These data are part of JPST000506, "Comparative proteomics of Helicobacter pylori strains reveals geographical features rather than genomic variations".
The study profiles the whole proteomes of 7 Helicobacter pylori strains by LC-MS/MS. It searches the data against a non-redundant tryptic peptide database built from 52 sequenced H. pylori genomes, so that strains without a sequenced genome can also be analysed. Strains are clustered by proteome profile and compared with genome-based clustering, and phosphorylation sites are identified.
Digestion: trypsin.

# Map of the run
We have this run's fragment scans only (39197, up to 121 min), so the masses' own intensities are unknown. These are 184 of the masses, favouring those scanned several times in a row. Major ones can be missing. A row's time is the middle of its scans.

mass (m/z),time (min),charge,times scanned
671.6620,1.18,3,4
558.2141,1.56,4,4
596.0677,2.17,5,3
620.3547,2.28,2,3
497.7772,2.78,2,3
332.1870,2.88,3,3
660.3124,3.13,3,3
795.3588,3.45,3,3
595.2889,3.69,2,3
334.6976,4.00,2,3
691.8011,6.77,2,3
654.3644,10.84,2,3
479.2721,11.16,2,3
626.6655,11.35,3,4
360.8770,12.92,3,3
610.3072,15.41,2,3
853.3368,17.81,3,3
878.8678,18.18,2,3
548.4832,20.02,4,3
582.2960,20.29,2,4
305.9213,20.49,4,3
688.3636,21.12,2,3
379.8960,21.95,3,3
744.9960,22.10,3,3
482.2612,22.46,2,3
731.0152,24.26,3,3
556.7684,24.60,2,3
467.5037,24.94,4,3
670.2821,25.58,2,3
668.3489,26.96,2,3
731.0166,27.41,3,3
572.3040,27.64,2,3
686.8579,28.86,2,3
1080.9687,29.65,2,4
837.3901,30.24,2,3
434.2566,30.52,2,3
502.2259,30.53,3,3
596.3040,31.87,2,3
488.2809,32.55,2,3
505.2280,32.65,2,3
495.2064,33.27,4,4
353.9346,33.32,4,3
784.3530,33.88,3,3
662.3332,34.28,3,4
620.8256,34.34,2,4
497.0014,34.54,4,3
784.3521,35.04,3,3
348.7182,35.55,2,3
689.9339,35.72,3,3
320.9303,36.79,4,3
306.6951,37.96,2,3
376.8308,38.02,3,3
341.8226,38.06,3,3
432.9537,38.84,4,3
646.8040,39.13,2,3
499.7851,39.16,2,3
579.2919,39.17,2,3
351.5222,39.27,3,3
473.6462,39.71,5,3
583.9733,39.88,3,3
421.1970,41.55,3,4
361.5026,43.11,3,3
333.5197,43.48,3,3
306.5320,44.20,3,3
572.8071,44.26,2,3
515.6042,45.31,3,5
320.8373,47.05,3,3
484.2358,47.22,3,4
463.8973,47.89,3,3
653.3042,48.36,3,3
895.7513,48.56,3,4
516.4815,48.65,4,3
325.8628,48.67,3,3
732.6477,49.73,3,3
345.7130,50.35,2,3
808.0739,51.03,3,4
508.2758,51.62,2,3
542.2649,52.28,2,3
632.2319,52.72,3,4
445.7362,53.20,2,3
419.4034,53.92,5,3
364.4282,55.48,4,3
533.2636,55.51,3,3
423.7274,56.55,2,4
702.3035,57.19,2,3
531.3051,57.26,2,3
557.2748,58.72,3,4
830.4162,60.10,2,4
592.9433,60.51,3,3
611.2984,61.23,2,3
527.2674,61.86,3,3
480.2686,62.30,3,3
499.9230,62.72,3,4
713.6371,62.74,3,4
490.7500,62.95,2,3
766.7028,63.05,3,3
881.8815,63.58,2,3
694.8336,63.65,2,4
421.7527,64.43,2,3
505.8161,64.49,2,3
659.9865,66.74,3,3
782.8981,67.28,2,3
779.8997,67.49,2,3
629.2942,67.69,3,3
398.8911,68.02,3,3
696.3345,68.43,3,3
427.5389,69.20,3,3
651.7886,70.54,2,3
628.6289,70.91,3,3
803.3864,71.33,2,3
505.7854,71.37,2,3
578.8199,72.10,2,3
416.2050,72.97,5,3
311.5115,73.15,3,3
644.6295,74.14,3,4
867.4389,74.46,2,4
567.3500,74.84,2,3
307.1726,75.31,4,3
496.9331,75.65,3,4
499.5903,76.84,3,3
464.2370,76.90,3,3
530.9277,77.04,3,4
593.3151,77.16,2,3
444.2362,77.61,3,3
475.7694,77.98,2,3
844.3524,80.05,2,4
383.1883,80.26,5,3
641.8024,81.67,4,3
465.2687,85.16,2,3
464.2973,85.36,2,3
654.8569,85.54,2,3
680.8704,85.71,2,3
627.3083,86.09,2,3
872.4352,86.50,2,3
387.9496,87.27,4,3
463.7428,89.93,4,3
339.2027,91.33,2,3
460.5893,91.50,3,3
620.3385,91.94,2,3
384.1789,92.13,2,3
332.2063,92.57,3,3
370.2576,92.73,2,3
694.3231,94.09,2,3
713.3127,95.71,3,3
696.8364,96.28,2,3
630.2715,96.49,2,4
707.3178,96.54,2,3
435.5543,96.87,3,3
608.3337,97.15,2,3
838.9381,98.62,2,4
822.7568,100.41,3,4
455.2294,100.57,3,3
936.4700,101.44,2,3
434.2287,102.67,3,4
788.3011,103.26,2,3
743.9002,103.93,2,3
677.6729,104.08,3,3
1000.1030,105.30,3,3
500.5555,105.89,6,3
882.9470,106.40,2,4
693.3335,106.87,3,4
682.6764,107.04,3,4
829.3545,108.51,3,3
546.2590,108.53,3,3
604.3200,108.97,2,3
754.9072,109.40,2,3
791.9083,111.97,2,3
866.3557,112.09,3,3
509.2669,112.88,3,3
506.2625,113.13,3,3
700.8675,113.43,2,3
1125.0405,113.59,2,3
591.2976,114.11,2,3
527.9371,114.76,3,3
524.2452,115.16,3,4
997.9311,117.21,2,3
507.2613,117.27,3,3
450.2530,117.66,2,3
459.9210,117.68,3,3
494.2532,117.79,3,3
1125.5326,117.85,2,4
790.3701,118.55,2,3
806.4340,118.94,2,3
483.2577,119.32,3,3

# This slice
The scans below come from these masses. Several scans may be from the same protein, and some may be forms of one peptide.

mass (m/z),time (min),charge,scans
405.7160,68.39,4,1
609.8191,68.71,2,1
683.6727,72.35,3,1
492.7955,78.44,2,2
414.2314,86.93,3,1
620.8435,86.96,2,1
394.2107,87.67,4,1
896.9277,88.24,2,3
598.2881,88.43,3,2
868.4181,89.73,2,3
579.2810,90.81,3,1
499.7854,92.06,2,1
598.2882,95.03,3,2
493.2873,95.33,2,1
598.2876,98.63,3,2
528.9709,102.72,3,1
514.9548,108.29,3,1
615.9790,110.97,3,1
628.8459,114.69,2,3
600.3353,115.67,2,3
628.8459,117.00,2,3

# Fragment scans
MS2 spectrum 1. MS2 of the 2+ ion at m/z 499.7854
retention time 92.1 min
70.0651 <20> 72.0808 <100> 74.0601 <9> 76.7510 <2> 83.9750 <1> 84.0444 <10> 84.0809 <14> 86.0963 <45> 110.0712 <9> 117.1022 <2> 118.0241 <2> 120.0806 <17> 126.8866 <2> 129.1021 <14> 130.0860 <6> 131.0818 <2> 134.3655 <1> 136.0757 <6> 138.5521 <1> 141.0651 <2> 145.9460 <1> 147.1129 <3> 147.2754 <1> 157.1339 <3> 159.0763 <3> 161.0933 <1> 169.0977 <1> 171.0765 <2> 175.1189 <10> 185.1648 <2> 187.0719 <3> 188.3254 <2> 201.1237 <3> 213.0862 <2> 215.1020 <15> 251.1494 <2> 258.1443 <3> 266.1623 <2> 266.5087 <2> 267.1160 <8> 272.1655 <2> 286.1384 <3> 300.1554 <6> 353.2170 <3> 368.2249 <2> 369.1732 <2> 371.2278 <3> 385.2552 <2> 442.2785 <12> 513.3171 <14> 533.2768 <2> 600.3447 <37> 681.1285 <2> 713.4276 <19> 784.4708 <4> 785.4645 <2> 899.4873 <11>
Fragment assignments:
- 70.0651: imm. P
- 72.0808: imm. V
- 86.0963: imm. L/I
- 131.0818: internal SA-28
- 141.0651: internal SA-18
- 159.0763: internal SA
- 175.1189: y1
- 187.0719: internal N[+0.9840]A
- 201.1237: internal LS
- 215.1020: b2
- 258.1443: a3
- 286.1384: b3
- 300.1554: internal N[+0.9840]AL
- 368.2249: y3-17
- 385.2552: y3
- 442.2785: y4
- 513.3171: y5
- 600.3447: y6
- 713.4276: y7
- 784.4708: y8
- 899.4873: y9
Call: VN[+0.9840]ALSAGPIR (confidence 99%)
From: Enoyl-[acyl-carrier-protein] reductase [NADH] FabI (fabI, O24990)

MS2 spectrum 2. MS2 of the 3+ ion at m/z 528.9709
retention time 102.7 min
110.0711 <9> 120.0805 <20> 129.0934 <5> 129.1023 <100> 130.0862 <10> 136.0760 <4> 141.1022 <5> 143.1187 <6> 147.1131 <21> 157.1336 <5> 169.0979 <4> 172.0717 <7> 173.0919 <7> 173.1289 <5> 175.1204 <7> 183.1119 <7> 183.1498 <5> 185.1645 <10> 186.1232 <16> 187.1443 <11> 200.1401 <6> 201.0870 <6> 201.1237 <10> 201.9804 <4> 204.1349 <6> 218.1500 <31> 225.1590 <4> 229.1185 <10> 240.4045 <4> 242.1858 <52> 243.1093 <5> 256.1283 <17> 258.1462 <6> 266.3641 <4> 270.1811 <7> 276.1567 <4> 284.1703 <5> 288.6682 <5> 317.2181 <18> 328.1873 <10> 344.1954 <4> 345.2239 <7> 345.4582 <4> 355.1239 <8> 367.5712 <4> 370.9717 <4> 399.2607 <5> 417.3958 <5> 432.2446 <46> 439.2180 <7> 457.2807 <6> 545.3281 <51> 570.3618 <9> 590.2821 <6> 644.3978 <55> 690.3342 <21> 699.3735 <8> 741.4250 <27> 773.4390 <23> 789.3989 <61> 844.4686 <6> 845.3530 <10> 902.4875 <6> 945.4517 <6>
Fragment assignments:
- 129.1023: y1-18
- 130.0862: y1-17
- 143.1187: a1
- 147.1131: y1
- 200.1401: y2-18
- 201.1237: y2-17
- 218.1500: y2
- 243.1093: internal GNA
- 258.1462: b2
- 317.2181: y3
- 328.1873: internal VID
- 432.2446: y4
- 457.2807: b4
- 545.3281: y5
- 570.3618: b5
- 644.3978: y6
- 741.4250: b7
- 773.4390: y7
- 844.4686: y8
Call: [+57.0215]-ISKAIGNAEVIDVAK (confidence 55%); alternatively ISK[+57.0215]AIGNAEVIDVAK (confidence 15%)
The doubt is over which residue is modified.
From: Flavodoxin (fldA, Q9ZK53), if the peptide is right

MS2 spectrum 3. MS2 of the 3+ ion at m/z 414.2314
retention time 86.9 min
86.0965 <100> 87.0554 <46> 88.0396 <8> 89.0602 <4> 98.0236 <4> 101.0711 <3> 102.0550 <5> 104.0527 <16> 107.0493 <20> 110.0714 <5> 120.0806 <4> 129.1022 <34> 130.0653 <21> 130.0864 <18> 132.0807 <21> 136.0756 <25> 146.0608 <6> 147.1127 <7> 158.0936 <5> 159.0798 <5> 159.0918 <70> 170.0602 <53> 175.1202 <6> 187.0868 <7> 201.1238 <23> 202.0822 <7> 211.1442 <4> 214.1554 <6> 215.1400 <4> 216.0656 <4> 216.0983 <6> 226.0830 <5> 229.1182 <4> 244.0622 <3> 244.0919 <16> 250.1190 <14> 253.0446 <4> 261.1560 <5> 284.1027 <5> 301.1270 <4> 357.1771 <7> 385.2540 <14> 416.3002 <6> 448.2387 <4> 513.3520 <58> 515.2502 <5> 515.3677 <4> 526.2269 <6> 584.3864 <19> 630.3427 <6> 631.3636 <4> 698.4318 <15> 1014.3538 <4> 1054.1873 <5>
Fragment assignments:
- 86.0965: imm. L/I
- 87.0554: imm. N
- 102.0550: imm. E
- 129.1022: y1-18
- 130.0864: y1-17
- 147.1127: y1
- 159.0918: imm. W
- 211.1442: internal PL
- 216.0983: internal NE-28
- 226.0830: internal NE-18
- 244.0919: internal NE
- 284.1027: b2-17
- 301.1270: b2
- 357.1771: internal NEI
- 416.3002: y3
- 513.3520: y4
- 526.2269: b4-17
- 584.3864: y5
- 698.4318: y6
Call: WNEINAPLRK (confidence 99%)
From: Enoyl-[acyl-carrier-protein] reductase [NADH] FabI (fabI, O24990)

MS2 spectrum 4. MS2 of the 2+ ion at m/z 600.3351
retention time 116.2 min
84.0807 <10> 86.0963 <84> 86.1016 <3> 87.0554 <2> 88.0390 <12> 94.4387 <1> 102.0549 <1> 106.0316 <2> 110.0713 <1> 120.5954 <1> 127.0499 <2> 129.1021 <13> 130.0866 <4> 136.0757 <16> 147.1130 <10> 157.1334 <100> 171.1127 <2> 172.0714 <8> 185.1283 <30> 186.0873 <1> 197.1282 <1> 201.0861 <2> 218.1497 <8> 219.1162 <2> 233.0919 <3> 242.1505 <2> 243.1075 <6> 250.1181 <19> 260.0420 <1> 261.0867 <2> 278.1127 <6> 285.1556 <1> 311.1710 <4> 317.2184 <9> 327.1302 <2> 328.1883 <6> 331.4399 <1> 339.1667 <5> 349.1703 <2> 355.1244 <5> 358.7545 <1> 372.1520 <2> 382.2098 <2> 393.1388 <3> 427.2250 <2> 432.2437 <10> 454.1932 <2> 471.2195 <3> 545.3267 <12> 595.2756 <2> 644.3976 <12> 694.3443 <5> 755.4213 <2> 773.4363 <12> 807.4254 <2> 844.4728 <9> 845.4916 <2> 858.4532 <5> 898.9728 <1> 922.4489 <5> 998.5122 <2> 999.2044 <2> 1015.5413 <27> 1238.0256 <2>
Fragment assignments:
- 84.0807: imm. K-17
- 86.0963: imm. L/I
- 87.0554: imm. N
- 88.0390: imm. D
- 102.0549: imm. E
- 129.1021: y1-18
- 130.0866: y1-17
- 147.1130: y1
- 157.1334: a2
- 171.1127: internal IG
- 172.0714: internal GN
- 185.1283: b2
- 186.0873: internal NA
- 201.0861: internal AE
- 218.1497: y2
- 242.1505: b3
- 243.1075: internal GNA
- 285.1556: internal IGN
- 317.2184: y3
- 328.1883: internal VID
- 339.1667: b4-17
- 372.1520: internal GNAE
- 427.2250: b5
- 432.2437: y4
- 545.3267: y5
- 644.3976: y6
- 755.4213: y7-18
- 773.4363: y7
- 844.4728: y8
- 998.5122: y10-17
- 1015.5413: y10
Call: AIGNAEVIDVAK (confidence 99%)
From: Flavodoxin (fldA, Q9ZK53)

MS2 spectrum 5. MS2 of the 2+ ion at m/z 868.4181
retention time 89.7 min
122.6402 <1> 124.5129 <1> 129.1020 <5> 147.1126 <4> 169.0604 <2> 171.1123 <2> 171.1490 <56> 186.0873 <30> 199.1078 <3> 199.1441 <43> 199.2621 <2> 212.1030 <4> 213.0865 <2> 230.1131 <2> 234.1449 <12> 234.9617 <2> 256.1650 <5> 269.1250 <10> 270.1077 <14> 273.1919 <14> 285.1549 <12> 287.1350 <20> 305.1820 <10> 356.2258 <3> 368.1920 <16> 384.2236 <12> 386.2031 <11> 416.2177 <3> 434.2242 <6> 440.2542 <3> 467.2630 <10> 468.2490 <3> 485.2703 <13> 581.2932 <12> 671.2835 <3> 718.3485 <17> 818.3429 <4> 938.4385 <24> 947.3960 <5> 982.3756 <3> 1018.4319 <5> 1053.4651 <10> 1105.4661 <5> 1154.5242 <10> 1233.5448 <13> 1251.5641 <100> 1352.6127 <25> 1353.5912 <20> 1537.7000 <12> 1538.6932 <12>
Fragment assignments:
- 129.1020: y1-18
- 147.1126: y1
- 171.1123: internal TP-28
- 171.1490: a2
- 186.0873: internal GQ
- 199.1078: internal TP
- 199.1441: b2
- 212.1030: internal QT-18
- 230.1131: internal QT
- 234.1449: y2
- 256.1650: b3
- 269.1250: internal GQT-18
- 285.1549: internal VGQ
- 287.1350: internal GQT
- 305.1820: y3
- 384.2236: b4
- 386.2031: internal VGQT
- 416.2177: y4-18
- 434.2242: y4
- 467.2630: b5-18
- 468.2490: b5-17
- 485.2703: b5
- 581.2932: y5
- 718.3485: y6
- 938.4385: y8
- 1053.4651: y9
- 1233.5448: y11-18
- 1251.5641: y11
- 1352.6127: y12
- 1537.7000: y14
- 1538.6932: y14 13C
Call: VVGQTPTDGYHFEASK (confidence 99%)
From: Flavodoxin (fldA, Q9ZK53)

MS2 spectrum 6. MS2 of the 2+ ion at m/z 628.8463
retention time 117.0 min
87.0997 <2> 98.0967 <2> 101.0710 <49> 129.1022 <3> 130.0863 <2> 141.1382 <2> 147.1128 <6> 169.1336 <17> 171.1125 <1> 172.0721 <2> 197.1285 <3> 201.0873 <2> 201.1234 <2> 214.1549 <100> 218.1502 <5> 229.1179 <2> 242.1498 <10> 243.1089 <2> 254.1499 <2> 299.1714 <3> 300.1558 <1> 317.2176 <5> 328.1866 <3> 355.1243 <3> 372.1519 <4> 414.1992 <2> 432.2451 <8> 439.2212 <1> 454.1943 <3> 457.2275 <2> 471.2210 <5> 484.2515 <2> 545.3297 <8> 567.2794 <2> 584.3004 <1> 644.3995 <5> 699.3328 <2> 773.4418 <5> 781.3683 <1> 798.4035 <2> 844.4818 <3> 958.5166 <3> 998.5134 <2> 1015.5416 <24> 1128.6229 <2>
Relative to scan 4, the neutral mass is about 57.02 Da heavier. The peaks in common include that scan's y2, y3, y4, y5, y6, y7, y8 and y10. Moved by the same mass: scan 4's b2 to 242.1498, b3 to 299.1714, b5 to 484.2515.
Fragment assignments:
- 101.0710: a1
- 129.1022: y1-18
- 130.0863: y1-17
- 147.1128: y1
- 171.1125: internal IG
- 172.0721: internal GN
- 201.0873: internal AE
- 201.1234: y2-17
- 214.1549: a2
- 218.1502: y2
- 229.1179: internal EV
- 242.1498: b2
- 243.1089: internal GNA
- 299.1714: b3
- 300.1558: internal AEV
- 317.2176: y3
- 328.1866: internal VID
- 372.1519: internal GNAE
- 414.1992: internal NAEV
- 432.2451: y4
- 457.2275: internal EVID
- 484.2515: b5
- 545.3297: y5
- 644.3995: y6
- 773.4418: y7
- 844.4818: y8
- 958.5166: y9
- 998.5134: y10-17
- 1015.5416: y10
- 1128.6229: y11
Call: [+57.0215]-AIGNAEVIDVAK (confidence 90%)
From: Flavodoxin (fldA, Q9ZK53)

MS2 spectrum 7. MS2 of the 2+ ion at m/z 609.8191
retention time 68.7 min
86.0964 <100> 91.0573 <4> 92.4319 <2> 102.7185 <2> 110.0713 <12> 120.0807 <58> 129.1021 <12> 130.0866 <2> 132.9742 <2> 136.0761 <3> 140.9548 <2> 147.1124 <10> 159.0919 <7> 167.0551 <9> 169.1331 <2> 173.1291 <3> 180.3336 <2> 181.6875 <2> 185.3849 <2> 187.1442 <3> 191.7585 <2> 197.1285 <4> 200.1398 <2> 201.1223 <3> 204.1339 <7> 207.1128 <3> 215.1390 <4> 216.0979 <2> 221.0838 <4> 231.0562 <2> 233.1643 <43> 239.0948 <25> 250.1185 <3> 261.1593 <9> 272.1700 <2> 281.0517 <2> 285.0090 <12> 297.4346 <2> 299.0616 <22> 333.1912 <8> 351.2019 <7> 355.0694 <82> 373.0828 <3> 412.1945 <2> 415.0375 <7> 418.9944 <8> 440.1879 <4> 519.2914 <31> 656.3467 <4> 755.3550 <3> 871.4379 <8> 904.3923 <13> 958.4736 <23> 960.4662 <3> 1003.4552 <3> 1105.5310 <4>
Fragment assignments:
- 86.0964: imm. L/I
- 110.0713: imm. H
- 120.0807: imm. F
- 129.1021: y1-18
- 130.0866: y1-17
- 147.1124: y1
- 204.1339: y2
- 216.0979: internal GSA
- 233.1643: a2
- 261.1593: b2
- 333.1912: y3-18
- 351.2019: y3
- 519.2914: y5
- 656.3467: y6
- 871.4379: y9
- 958.4736: y10
- 1105.5310: y11
Call: IFSGSAHPAFGK (confidence 99%)
From: Ribose-phosphate pyrophosphokinase (prs, A0A1Q2PNK4)

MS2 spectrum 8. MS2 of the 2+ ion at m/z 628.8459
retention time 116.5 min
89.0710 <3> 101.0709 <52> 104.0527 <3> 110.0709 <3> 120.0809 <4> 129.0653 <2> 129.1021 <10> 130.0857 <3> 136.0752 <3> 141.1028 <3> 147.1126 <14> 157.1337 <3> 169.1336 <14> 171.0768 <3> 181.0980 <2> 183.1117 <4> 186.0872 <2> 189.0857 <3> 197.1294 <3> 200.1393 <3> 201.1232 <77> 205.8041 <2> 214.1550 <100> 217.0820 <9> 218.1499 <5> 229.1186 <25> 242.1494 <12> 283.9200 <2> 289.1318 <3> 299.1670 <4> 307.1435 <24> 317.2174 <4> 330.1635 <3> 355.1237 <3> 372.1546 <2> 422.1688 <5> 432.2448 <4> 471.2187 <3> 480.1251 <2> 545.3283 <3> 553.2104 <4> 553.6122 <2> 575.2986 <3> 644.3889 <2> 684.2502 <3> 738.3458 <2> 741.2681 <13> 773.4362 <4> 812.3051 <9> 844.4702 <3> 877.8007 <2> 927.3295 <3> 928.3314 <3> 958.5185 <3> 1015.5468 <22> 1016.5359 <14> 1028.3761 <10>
Same precursor as scan 6. Shared peaks include scan 6's y3, y4, y5, y6, y7, y8, y9 and y10.
Fragment assignments:
- 101.0709: a1
- 129.0653: b1
- 129.1021: y1-18
- 130.0857: y1-17
- 147.1126: y1
- 186.0872: internal NA
- 200.1393: y2-18
- 201.1232: y2-17
- 214.1550: a2
- 218.1499: y2
- 229.1186: internal EV
- 242.1494: b2
- 299.1670: b3
- 317.2174: y3
- 432.2448: y4
- 545.3283: y5
- 644.3889: y6
- 773.4362: y7
- 844.4702: y8
- 958.5185: y9
- 1015.5468: y10
Call: [+57.0215]-AIGNAEVIDVAK (confidence 90%)
From: Flavodoxin (fldA, Q9ZK53)

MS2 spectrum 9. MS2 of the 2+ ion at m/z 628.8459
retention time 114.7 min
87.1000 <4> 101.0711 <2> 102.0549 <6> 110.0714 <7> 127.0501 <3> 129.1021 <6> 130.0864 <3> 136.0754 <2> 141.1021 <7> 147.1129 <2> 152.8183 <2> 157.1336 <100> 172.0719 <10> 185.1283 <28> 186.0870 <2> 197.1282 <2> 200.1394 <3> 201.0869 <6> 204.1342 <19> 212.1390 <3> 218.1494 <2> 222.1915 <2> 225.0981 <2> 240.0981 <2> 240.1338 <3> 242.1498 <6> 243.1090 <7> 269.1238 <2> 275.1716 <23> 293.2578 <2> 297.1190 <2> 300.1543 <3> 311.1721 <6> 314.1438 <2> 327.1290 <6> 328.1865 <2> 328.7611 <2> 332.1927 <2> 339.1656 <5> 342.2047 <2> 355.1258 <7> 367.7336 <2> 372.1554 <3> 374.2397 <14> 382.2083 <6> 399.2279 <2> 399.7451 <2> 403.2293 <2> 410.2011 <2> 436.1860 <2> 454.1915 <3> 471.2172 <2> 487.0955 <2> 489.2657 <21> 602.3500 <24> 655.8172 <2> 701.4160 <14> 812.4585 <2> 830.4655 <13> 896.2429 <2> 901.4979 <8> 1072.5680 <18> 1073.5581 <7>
Fragment assignments:
- 102.0549: imm. E
- 129.1021: y1-18
- 130.0864: y1-17
- 147.1129: y1
- 157.1336: a2
- 172.0719: internal GN
- 185.1283: b2
- 186.0870: internal NA
- 200.1394: y2-18
- 201.0869: internal AE
- 218.1494: y2
- 242.1498: b3
- 243.1090: internal GNA
- 300.1543: internal AEV
- 339.1656: b4-17
- 342.2047: y6-18(2+)
- 410.2011: b5-17
- 489.2657: y4
- 602.3500: y5
- 701.4160: y6
- 812.4585: y7-18
- 830.4655: y7
- 901.4979: y8
- 1072.5680: y10
Call: AIGNAEVID[+57.0215]VAK (confidence 30%)
From: Flavodoxin (fldA, Q9ZK53), if the peptide is right

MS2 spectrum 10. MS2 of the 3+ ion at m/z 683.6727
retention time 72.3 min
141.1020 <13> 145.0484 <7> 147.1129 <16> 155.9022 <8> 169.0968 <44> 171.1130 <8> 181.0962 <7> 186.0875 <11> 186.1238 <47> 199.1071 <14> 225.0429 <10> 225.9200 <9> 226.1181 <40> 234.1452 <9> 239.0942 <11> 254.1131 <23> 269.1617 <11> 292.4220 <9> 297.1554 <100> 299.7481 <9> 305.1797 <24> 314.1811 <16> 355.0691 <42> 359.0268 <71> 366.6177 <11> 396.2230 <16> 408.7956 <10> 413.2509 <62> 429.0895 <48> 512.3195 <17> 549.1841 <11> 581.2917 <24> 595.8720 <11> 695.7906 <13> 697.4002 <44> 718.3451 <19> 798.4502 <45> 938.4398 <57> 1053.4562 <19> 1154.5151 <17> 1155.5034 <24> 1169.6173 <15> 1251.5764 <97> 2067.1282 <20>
Relative to scan 5, this peptide measures about 313.17 Da heavier. Shared peaks include scan 5's y1, y2, y3, y5, y6, y8, y9 and y11. Moved by the same mass: scan 5's b2 to 512.3195 (b5 here), b4 to 697.4002 (b7 here), b5 to 798.4502 (b8 here).
Fragment assignments:
- 147.1129: y1
- 171.1130: internal TP-28
- 181.0962: internal TP-18
- 186.0875: b2
- 186.1238: internal GK
- 199.1071: internal TP
- 234.1452: y2
- 297.1554: b3-17
- 305.1797: y3
- 314.1811: b3
- 396.2230: b4-17
- 413.2509: b4
- 512.3195: b5
- 581.2917: y5
- 697.4002: b7
- 718.3451: y6
- 798.4502: b8
- 938.4398: y8
- 1053.4562: y9
- 1154.5151: y10
- 1251.5764: y11
Call: [+57.0215]-AGKVVGQTPTDGYHFEASK (confidence 75%)
From: Flavodoxin (fldA, Q9ZK53), if the peptide is right

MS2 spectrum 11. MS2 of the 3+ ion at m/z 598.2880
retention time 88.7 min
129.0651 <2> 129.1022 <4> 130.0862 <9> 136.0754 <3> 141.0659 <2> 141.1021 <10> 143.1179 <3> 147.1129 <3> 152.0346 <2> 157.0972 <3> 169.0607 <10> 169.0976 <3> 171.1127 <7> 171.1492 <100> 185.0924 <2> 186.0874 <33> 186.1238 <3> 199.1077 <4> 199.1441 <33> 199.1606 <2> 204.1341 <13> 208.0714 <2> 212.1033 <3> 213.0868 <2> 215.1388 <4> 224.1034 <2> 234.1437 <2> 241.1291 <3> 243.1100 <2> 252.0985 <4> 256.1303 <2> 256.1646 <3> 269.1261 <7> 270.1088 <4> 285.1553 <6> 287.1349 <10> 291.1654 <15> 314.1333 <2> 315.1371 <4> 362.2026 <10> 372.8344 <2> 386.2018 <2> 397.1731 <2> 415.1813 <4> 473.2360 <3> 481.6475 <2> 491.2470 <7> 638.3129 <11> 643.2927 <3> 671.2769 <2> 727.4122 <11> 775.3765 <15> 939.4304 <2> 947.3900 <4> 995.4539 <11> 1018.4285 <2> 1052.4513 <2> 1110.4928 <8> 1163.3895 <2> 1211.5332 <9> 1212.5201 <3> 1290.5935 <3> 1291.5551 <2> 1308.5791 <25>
Fragment assignments:
- 129.1022: internal VG-28
- 136.0754: imm. Y
- 157.0972: internal VG
- 171.1127: internal TP-28
- 171.1492: a2
- 186.0874: internal GQ
- 186.1238: y1-18
- 199.1077: internal TP
- 199.1441: b2
- 204.1341: y1
- 256.1646: b3
- 269.1261: internal GQT-18
- 285.1553: internal VGQ
- 287.1349: internal GQT
- 291.1654: y2
- 314.1333: internal PTD
- 362.2026: y3
- 386.2018: internal VGQT
- 415.1813: internal TPTD
- 473.2360: y4-18
- 491.2470: y4
- 638.3129: y5
- 643.2927: b12-17(2+)
- 671.2769: internal PTDGYH
- 775.3765: y6
- 995.4539: y8
- 1110.4928: y9
- 1211.5332: y10
- 1291.5551: y11-17
- 1308.5791: y11
Call: VVGQTPTDGYHFEASK[+57.0215] (confidence 30%); alternatively VVGQTPTDGYHFE[+57.0215]ASK (confidence 15%)
The doubt is over which residue is modified.
From: Flavodoxin (fldA, Q9ZK53), if the peptide is right

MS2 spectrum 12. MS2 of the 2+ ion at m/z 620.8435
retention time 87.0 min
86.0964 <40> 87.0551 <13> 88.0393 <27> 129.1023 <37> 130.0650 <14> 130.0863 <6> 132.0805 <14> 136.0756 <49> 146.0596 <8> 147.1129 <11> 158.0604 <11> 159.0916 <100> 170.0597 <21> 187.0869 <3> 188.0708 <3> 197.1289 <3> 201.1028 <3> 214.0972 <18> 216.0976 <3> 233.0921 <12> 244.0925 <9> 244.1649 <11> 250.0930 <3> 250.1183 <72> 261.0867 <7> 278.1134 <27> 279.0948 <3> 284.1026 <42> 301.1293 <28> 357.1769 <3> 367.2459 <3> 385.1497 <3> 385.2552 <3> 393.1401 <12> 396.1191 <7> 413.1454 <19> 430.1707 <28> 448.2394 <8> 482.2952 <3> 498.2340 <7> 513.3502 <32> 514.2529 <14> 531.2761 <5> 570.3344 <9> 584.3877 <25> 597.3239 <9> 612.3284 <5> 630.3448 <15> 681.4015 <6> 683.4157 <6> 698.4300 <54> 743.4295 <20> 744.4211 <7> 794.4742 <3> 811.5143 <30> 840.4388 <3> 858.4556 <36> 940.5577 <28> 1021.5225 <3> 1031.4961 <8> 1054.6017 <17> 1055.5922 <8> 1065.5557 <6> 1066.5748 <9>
The same neutral mass as scan 3, in a different charge state and at about the same time. The peaks in common include scan 3's b2, y1, y4, y5 and y6.
Fragment assignments:
- 86.0964: imm. L/I
- 87.0551: imm. N
- 129.1023: y1-18
- 130.0863: y1-17
- 147.1129: y1
- 159.0916: imm. W
- 216.0976: internal NE-28
- 244.0925: internal NE
- 284.1026: b2-17
- 301.1293: b2
- 357.1769: internal NEI
- 367.2459: internal PLR
- 413.1454: b3-17
- 430.1707: b3
- 513.3502: y4
- 584.3877: y5
- 612.3284: prec-17(2+)
- 681.4015: y6-17
- 698.4300: y6
- 811.5143: y7
- 940.5577: y8
- 1054.6017: y9
Call: WNEINAPLRK (confidence 99%)
From: Enoyl-[acyl-carrier-protein] reductase [NADH] FabI (fabI, O24990)

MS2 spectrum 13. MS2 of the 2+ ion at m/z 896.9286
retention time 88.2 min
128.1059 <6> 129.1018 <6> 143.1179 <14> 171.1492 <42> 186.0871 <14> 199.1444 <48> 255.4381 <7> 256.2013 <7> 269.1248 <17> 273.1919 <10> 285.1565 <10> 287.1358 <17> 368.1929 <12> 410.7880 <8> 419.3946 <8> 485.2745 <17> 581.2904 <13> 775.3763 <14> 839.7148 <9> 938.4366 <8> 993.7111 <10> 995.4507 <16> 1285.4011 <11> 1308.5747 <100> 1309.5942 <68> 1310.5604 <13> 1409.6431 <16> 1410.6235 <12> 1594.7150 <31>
Fragment assignments:
- 129.1018: y1-18
- 171.1492: a2
- 186.0871: internal GQ
- 199.1444: b2
- 269.1248: internal GQT-18
- 285.1565: internal VGQ
- 287.1358: internal GQT
- 485.2745: b5
- 581.2904: y5
- 775.3763: y6
- 938.4366: y7
- 995.4507: y8
- 1308.5747: y11
- 1409.6431: y12
- 1594.7150: y14
Call: VVGQTPTDGYH[+57.0215]FEASK (confidence 40%)
From: Flavodoxin (fldA, Q9ZK53), if the peptide is right

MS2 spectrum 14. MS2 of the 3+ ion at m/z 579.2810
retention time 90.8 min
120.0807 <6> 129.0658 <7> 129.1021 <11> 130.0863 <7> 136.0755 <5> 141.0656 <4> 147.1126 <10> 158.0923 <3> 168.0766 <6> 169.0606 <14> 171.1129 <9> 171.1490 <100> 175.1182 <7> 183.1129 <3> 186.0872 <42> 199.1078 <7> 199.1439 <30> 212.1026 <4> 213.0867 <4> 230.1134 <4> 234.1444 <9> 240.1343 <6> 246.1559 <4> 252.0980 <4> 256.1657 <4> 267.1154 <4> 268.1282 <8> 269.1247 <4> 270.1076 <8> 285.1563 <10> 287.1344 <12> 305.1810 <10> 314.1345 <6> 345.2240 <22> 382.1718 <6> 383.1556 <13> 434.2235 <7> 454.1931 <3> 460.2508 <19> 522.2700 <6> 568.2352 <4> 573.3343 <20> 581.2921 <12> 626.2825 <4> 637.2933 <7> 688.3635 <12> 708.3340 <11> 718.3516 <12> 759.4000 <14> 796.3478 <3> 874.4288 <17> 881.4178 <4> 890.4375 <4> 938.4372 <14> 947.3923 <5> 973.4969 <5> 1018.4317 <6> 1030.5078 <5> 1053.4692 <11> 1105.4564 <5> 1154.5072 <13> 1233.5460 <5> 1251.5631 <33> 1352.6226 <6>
Same neutral mass as scan 5, at another charge. The peaks in common include that scan's y3, y4, y5, y6, y8, y9, y11 and y12.
Fragment assignments:
- 120.0807: imm. F
- 129.1021: y1-18
- 130.0863: y1-17
- 136.0755: imm. Y
- 147.1126: y1
- 158.0923: internal GQ-28
- 171.1129: internal TP-28
- 171.1490: a2
- 186.0872: internal GQ
- 199.1078: internal TP
- 199.1439: b2
- 212.1026: internal QT-18
- 230.1134: internal QT
- 234.1444: y2
- 256.1657: b3
- 269.1247: internal GQT-18
- 285.1563: internal VGQ
- 287.1344: internal GQT
- 305.1810: y3
- 314.1345: internal PTD
- 434.2235: y4
- 581.2921: y5
- 626.2825: y11(2+)
- 718.3516: y6
- 881.4178: y7
- 938.4372: y8
- 1053.4692: y9
- 1154.5072: y10
- 1233.5460: y11-18
- 1251.5631: y11
- 1352.6226: y12
Call: VVGQTPTDGYHFEASK (confidence 99%)
From: Flavodoxin (fldA, Q9ZK53)

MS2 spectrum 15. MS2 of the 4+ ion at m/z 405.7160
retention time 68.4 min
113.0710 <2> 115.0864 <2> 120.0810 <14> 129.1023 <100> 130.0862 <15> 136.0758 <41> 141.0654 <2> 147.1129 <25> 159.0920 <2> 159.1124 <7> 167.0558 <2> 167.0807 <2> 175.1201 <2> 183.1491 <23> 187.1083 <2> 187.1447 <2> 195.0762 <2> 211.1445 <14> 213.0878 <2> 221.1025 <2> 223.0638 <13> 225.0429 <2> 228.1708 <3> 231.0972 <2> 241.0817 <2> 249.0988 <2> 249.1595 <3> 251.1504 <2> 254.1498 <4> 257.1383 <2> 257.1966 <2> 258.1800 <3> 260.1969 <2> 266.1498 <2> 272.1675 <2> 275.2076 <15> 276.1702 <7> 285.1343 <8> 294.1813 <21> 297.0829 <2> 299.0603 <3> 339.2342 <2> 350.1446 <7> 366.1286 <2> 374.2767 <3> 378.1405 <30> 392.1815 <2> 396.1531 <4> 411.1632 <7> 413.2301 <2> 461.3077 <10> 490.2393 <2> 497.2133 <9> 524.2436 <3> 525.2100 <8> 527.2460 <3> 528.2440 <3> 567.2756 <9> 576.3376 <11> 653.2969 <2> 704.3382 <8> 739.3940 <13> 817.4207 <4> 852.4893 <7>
Fragment assignments:
- 120.0810: imm. F
- 129.1023: y1-18
- 130.0862: y1-17
- 136.0758: imm. Y
- 147.1129: y1
- 231.0972: a2
- 241.0817: b2-18
- 257.1966: y2-18
- 258.1800: y2-17
- 275.2076: y2
- 366.1286: internal YDS
- 374.2767: y3
- 378.1405: b3-18
- 392.1815: internal LYD
- 396.1531: b3
- 413.2301: internal HFK
- 461.3077: y4
- 525.2100: b4-18
- 576.3376: y5
- 653.2969: b5-18
- 739.3940: y6
- 852.4893: y7
Call: EEHFKPLYDSVKK (confidence 99%)
From: a variant or close relative of Enoyl-[acyl-carrier-protein] reductase [NADH] FabI (fabI, O24990)

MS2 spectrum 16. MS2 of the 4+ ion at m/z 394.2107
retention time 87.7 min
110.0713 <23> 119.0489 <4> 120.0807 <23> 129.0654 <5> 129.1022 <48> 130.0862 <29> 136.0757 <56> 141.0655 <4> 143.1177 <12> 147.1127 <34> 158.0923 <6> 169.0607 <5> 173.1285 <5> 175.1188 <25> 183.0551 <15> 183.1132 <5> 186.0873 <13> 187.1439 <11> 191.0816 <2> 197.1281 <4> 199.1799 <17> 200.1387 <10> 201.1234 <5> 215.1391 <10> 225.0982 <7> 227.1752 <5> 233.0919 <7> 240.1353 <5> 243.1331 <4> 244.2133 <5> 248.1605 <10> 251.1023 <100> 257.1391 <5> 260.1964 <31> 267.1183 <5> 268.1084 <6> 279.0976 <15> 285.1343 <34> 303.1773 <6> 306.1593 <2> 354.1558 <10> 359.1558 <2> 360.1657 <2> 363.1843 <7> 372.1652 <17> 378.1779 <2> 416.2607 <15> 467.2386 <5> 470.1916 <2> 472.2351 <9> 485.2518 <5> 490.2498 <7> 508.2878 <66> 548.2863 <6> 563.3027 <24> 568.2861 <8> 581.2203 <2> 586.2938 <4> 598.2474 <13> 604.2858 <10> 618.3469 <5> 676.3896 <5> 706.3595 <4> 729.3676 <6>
Fragment assignments:
- 110.0713: imm. H
- 120.0807: imm. F
- 129.1022: y1-18
- 130.0862: y1-17
- 147.1127: y1
- 243.1331: b4(2+)
- 257.1391: a2
- 260.1964: y2
- 285.1343: b2
- 354.1558: b3-18
- 359.1558: internal KDD
- 372.1652: b3
- 467.2386: b4-18
- 472.2351: y4-18
- 485.2518: b4
- 490.2498: y4
- 568.2861: b5-18
- 586.2938: b5
- 618.3469: y5
- 729.3676: y6-17
Call: FHSLTLEQKDDLK (confidence 99%)
From: DUF2156 domain-containing protein (EGM89_03175, A0AB74KM29)

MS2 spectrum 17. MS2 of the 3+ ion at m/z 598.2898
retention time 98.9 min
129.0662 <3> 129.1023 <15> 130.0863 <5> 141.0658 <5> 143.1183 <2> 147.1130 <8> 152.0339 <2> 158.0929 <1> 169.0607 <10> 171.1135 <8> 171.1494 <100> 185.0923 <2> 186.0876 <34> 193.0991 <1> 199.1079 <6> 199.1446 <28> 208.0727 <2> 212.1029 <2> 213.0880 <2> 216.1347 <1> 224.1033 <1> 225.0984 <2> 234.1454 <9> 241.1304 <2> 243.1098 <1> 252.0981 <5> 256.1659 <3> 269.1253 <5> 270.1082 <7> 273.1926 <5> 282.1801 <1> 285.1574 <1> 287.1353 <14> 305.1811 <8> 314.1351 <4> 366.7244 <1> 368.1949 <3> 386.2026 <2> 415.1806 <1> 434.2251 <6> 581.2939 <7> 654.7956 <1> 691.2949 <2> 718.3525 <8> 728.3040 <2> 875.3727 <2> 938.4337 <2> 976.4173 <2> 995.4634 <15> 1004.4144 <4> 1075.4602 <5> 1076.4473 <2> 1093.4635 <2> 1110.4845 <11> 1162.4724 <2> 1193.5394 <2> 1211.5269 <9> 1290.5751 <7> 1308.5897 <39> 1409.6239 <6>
Fragment assignments:
- 129.1023: y1-18
- 130.0863: y1-17
- 147.1130: y1
- 158.0929: internal GQ-28
- 171.1135: internal TP-28
- 171.1494: a2
- 186.0876: internal GQ
- 199.1079: internal TP
- 199.1446: b2
- 216.1347: y2-18
- 234.1454: y2
- 256.1659: b3
- 269.1253: internal GQT-18
- 285.1574: internal VGQ
- 287.1353: internal GQT
- 305.1811: y3
- 314.1351: internal PTD
- 386.2026: internal VGQT
- 415.1806: internal TPTD
- 434.2251: y4
- 581.2939: y5
- 654.7956: y11(2+)
- 728.3040: internal PTDGYH[+57.0215]
- 938.4337: y7
- 995.4634: y8
- 1093.4635: y9-17
- 1110.4845: y9
- 1211.5269: y10
- 1290.5751: y11-18
- 1308.5897: y11
- 1409.6239: y12
Call: VVGQTPTDGYH[+57.0215]FEASK (confidence 30%); alternatively VVGQTPTD[+57.0215]GYHFEASK (confidence 10%)
The doubt is over which residue is modified.
From: Flavodoxin (fldA, Q9ZK53), if the peptide is right

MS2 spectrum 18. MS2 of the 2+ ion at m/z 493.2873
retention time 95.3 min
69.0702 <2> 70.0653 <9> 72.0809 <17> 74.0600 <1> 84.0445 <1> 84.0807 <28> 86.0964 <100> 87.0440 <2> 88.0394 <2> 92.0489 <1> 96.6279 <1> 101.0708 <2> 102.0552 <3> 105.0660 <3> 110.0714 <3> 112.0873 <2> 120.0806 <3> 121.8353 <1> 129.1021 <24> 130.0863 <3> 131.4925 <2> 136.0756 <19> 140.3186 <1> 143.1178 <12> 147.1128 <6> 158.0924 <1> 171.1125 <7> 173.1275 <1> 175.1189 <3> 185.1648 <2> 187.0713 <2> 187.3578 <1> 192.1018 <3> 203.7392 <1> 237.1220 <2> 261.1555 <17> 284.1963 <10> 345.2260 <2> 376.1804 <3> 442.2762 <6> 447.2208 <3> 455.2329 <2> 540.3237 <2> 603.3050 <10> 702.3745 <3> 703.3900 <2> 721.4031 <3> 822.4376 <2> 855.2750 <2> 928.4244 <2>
Fragment assignments:
- 72.0809: imm. V
- 84.0807: imm. K-17
- 86.0964: imm. L/I
- 129.1021: y1-18
- 130.0863: y1-17
- 143.1178: a2
- 147.1128: y1
- 171.1125: b2
- 187.0713: internal AN[+0.9840]
- 261.1555: y2
- 284.1963: b3
- 376.1804: y3
- 447.2208: y4
- 603.3050: y6
- 702.3745: y7
- 822.4376: b9-17
Call: GLIVGVAN[+0.9840]NK (confidence 95%)
From: Enoyl-[acyl-carrier-protein] reductase [NADH] FabI (fabI, O24990)

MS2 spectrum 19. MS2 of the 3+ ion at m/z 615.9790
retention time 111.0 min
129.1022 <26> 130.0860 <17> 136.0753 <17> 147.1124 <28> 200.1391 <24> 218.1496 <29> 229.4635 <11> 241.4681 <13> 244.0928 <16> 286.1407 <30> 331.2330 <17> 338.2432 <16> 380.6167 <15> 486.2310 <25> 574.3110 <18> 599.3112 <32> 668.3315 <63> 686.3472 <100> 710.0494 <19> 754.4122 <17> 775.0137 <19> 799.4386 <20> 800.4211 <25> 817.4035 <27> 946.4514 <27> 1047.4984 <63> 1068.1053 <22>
Fragment assignments:
- 129.1022: y1-18
- 130.0860: y1-17
- 147.1124: y1
- 200.1391: y2-18
- 218.1496: y2
- 244.0928: internal EN
- 331.2330: y3
- 486.2310: b4
- 574.3110: y5
- 599.3112: b5
- 668.3315: b6-18
- 686.3472: b6
- 799.4386: b7
- 817.4035: y7
- 946.4514: y8
- 1047.4984: y9
Call: RAEEISITENENELAK (confidence 99%)
From: Uncharacterized protein (HK440_00520, A0AAE7DUH4)

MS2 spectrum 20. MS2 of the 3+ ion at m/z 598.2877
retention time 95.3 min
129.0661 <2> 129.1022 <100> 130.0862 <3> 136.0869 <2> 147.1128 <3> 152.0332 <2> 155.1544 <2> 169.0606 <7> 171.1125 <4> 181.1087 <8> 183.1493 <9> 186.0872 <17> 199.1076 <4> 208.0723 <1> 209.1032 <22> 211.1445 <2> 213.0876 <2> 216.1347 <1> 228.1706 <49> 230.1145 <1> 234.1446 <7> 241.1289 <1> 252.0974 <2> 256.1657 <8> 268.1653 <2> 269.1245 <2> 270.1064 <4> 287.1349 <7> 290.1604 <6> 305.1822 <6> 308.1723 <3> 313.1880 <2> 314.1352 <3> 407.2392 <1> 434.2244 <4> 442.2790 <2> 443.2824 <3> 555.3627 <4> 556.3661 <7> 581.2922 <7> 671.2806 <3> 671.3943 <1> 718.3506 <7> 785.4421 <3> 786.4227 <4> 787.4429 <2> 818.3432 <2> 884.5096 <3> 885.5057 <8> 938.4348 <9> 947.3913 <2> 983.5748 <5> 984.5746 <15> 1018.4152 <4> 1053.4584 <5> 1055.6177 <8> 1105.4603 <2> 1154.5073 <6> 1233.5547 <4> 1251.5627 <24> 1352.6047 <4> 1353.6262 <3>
Relative to scan 5, the neutral mass is about 57.02 Da heavier. Recurring here: that scan's y3, y4, y5, y6, y8, y9, y11 and y12. Shifted by that mass: that scan's b2 to 256.1657, b3 to 313.1880.
Fragment assignments:
- 129.1022: a1
- 130.0862: y1-17
- 147.1128: y1
- 171.1125: internal TP-28
- 186.0872: internal GQ
- 199.1076: internal TP
- 209.1032: y4-17(2+)
- 216.1347: y2-18
- 228.1706: a2
- 230.1145: internal QT
- 234.1446: y2
- 256.1657: b2
- 269.1245: internal GQT-18
- 287.1349: internal GQT
- 305.1822: y3
- 313.1880: b3
- 314.1352: internal PTD
- 434.2244: y4
- 581.2922: y5
- 671.2806: internal PTDGYH
- 718.3506: y6
- 938.4348: y8
- 1053.4584: y9
- 1154.5073: y10
- 1233.5547: y11-18
- 1251.5627: y11
- 1352.6047: y12
Call: [+57.0215]-VVGQTPTDGYHFEASK (confidence 75%)
From: Flavodoxin (fldA, Q9ZK53), if the peptide is right

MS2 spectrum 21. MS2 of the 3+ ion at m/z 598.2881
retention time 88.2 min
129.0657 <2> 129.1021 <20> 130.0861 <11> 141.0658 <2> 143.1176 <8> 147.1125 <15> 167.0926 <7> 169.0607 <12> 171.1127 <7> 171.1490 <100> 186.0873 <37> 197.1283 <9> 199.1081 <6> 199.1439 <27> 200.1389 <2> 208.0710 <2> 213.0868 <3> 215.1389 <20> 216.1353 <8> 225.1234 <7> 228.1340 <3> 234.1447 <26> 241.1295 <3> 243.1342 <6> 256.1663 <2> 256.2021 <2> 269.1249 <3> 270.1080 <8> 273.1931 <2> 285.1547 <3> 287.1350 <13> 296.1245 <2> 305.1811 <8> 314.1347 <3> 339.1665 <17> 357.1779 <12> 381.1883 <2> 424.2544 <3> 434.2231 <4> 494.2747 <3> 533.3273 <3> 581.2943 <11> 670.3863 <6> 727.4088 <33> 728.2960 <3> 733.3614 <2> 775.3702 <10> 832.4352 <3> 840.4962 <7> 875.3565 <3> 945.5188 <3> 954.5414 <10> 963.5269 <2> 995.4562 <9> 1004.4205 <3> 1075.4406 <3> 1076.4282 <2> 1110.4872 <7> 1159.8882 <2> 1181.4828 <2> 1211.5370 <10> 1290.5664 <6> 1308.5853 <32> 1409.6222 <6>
Against scan 5, the neutral mass is about 57.02 Da heavier. Recurring here: scan 5's b2, b3, y1, y2, y3, y4 and y5. Moved by the same mass: scan 5's y6 to 775.3702, y8 to 995.4562, y9 to 1110.4872, y11 to 1308.5853, y12 to 1409.6222.
Fragment assignments:
- 129.1021: y1-18
- 130.0861: y1-17
- 147.1125: y1
- 171.1127: internal TP-28
- 171.1490: a2
- 186.0873: internal GQ
- 199.1081: internal TP
- 199.1439: b2
- 216.1353: y2-18
- 234.1447: y2
- 256.1663: b3
- 269.1249: internal GQT-18
- 285.1547: internal VGQ
- 287.1350: internal GQT
- 296.1245: internal PTD-18
- 305.1811: y3
- 314.1347: internal PTD
- 434.2231: y4
- 581.2943: y5
- 728.2960: internal PTDGYH[+57.0215]
- 775.3702: y6
- 995.4562: y8
- 1110.4872: y9
- 1211.5370: y10
- 1290.5664: y11-18
- 1308.5853: y11
- 1409.6222: y12
Call: VVGQTPTDGYH[+57.0215]FEASK (confidence 90%)
From: Flavodoxin (fldA, Q9ZK53)

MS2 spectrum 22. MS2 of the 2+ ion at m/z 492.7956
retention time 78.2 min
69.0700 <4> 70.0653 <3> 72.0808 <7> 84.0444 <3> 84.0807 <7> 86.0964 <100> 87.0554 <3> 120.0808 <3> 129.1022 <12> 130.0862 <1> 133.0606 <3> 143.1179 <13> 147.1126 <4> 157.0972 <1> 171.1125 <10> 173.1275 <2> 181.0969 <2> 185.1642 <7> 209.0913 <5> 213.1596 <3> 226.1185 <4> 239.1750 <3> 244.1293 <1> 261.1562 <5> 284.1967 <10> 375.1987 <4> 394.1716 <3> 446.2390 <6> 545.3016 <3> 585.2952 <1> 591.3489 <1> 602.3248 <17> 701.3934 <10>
Compared with scan 18, the neutral mass is about 0.98 Da lighter. Shared peaks include that scan's b2, b3, y1 and y2. Moved by the same mass: that scan's y3 to 375.1987, y4 to 446.2390, y6 to 602.3248, y7 to 701.3934.
Fragment assignments:
- 72.0808: imm. V
- 84.0807: imm. K-17
- 86.0964: imm. L/I
- 87.0554: imm. N
- 129.1022: y1-18
- 130.0862: y1-17
- 143.1179: a2
- 147.1126: y1
- 157.0972: internal VG
- 171.1125: b2
- 185.1642: internal IV-28
- 213.1596: internal IV
- 244.1293: y2-17
- 261.1562: y2
- 284.1967: b3
- 375.1987: y3
- 446.2390: y4
- 545.3016: y5
- 585.2952: y6-17
- 602.3248: y6
- 701.3934: y7
Call: GLIVGVANNK (confidence 99%)
From: Enoyl-[acyl-carrier-protein] reductase [NADH] FabI (fabI, O24990)

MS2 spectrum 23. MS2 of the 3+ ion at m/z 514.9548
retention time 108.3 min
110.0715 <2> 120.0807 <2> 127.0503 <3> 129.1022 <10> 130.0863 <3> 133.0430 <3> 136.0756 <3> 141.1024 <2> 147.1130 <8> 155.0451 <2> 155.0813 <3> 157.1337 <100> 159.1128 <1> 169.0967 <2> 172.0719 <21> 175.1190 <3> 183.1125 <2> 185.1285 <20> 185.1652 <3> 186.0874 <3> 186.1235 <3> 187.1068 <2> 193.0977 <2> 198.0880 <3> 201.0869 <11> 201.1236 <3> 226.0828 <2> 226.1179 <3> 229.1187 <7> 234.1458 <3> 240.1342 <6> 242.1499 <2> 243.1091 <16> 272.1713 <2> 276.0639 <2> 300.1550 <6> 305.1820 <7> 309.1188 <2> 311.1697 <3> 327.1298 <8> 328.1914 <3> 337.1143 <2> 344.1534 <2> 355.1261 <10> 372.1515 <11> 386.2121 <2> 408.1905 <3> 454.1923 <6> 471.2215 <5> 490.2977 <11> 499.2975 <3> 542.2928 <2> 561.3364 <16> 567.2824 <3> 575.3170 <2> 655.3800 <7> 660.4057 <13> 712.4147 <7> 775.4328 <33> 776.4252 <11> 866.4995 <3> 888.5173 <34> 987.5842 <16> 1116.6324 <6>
Against scan 4, the neutral mass is about 343.19 Da heavier. The peaks in common include that scan's b2, b3 and y1. Shifted by that mass: that scan's y2 to 561.3364 (y5 here), y3 to 660.4057 (y6 here), y4 to 775.4328 (y7 here), y5 to 888.5173 (y8 here), y6 to 987.5842 (y9 here).
Fragment assignments:
- 129.1022: y1-18
- 130.0863: y1-17
- 147.1130: y1
- 157.1337: a2
- 172.0719: internal GN
- 185.1285: b2
- 186.0874: internal NA
- 201.0869: internal AE
- 201.1236: internal EV-28
- 229.1187: internal EV
- 234.1458: y2
- 242.1499: b3
- 243.1091: internal GNA
- 300.1550: internal AEV
- 305.1820: y3
- 372.1515: internal GNAE
- 490.2977: y4
- 561.3364: y5
- 660.4057: y6
- 775.4328: y7
- 888.5173: y8
- 987.5842: y9
- 1116.6324: y10
Call: AIGNAEVIDVAK[+57.0215]ASK (confidence 90%)
From: Flavodoxin (fldA, Q9ZK53)

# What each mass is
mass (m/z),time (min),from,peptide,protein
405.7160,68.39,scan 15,EEHFKPLYDSVKK,a variant or close relative of fabI
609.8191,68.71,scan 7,IFSGSAHPAFGK,prs
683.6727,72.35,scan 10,[+57.0215]-AGKVVGQTPTDGYHFEASK (uncertain),"fldA, if the peptide is right"
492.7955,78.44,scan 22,GLIVGVANNK,fabI
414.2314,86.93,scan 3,WNEINAPLRK,fabI
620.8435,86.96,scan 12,WNEINAPLRK,fabI
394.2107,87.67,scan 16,FHSLTLEQKDDLK,DUF2156 domain-containing protein (A0AB74KM29)
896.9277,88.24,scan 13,VVGQTPTDGYH[+57.0215]FEASK (only a guess),"fldA, if the peptide is right"
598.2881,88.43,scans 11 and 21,VVGQTPTDGYH[+57.0215]FEASK,fldA
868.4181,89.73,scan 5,VVGQTPTDGYHFEASK,fldA
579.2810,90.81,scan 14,VVGQTPTDGYHFEASK,fldA
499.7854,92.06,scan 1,VN[+0.9840]ALSAGPIR,fabI
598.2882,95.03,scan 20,[+57.0215]-VVGQTPTDGYHFEASK (uncertain),"fldA, if the peptide is right"
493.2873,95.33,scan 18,GLIVGVAN[+0.9840]NK,fabI
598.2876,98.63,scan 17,VVGQTPTDGYH[+57.0215]FEASK (only a guess),"fldA, if the peptide is right"
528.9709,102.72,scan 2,[+57.0215]-ISKAIGNAEVIDVAK (uncertain),"fldA, if the peptide is right"
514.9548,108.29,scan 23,AIGNAEVIDVAK[+57.0215]ASK,fldA
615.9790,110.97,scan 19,RAEEISITENENELAK,Uncharacterized protein (A0AAE7DUH4)
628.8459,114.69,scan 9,AIGNAEVID[+57.0215]VAK (only a guess),"fldA, if the peptide is right"
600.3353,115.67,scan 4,AIGNAEVIDVAK,fldA
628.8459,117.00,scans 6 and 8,[+57.0215]-AIGNAEVIDVAK,fldA

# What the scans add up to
- Scans 1, 3, 12, 15, 18 and 22: 4 peptides of Enoyl-[acyl-carrier-protein] reductase [NADH] FabI (fabI, O24990) or of its close relatives.
- Scans 4, 5, 6, 8, 14, 21 and 23: 3 peptides of Flavodoxin (fldA, Q9ZK53). These scans cover residues 25-39 and 112-127 of its 164 residues. Scans 2, 9, 10, 11, 13, 17 and 20 may belong here too.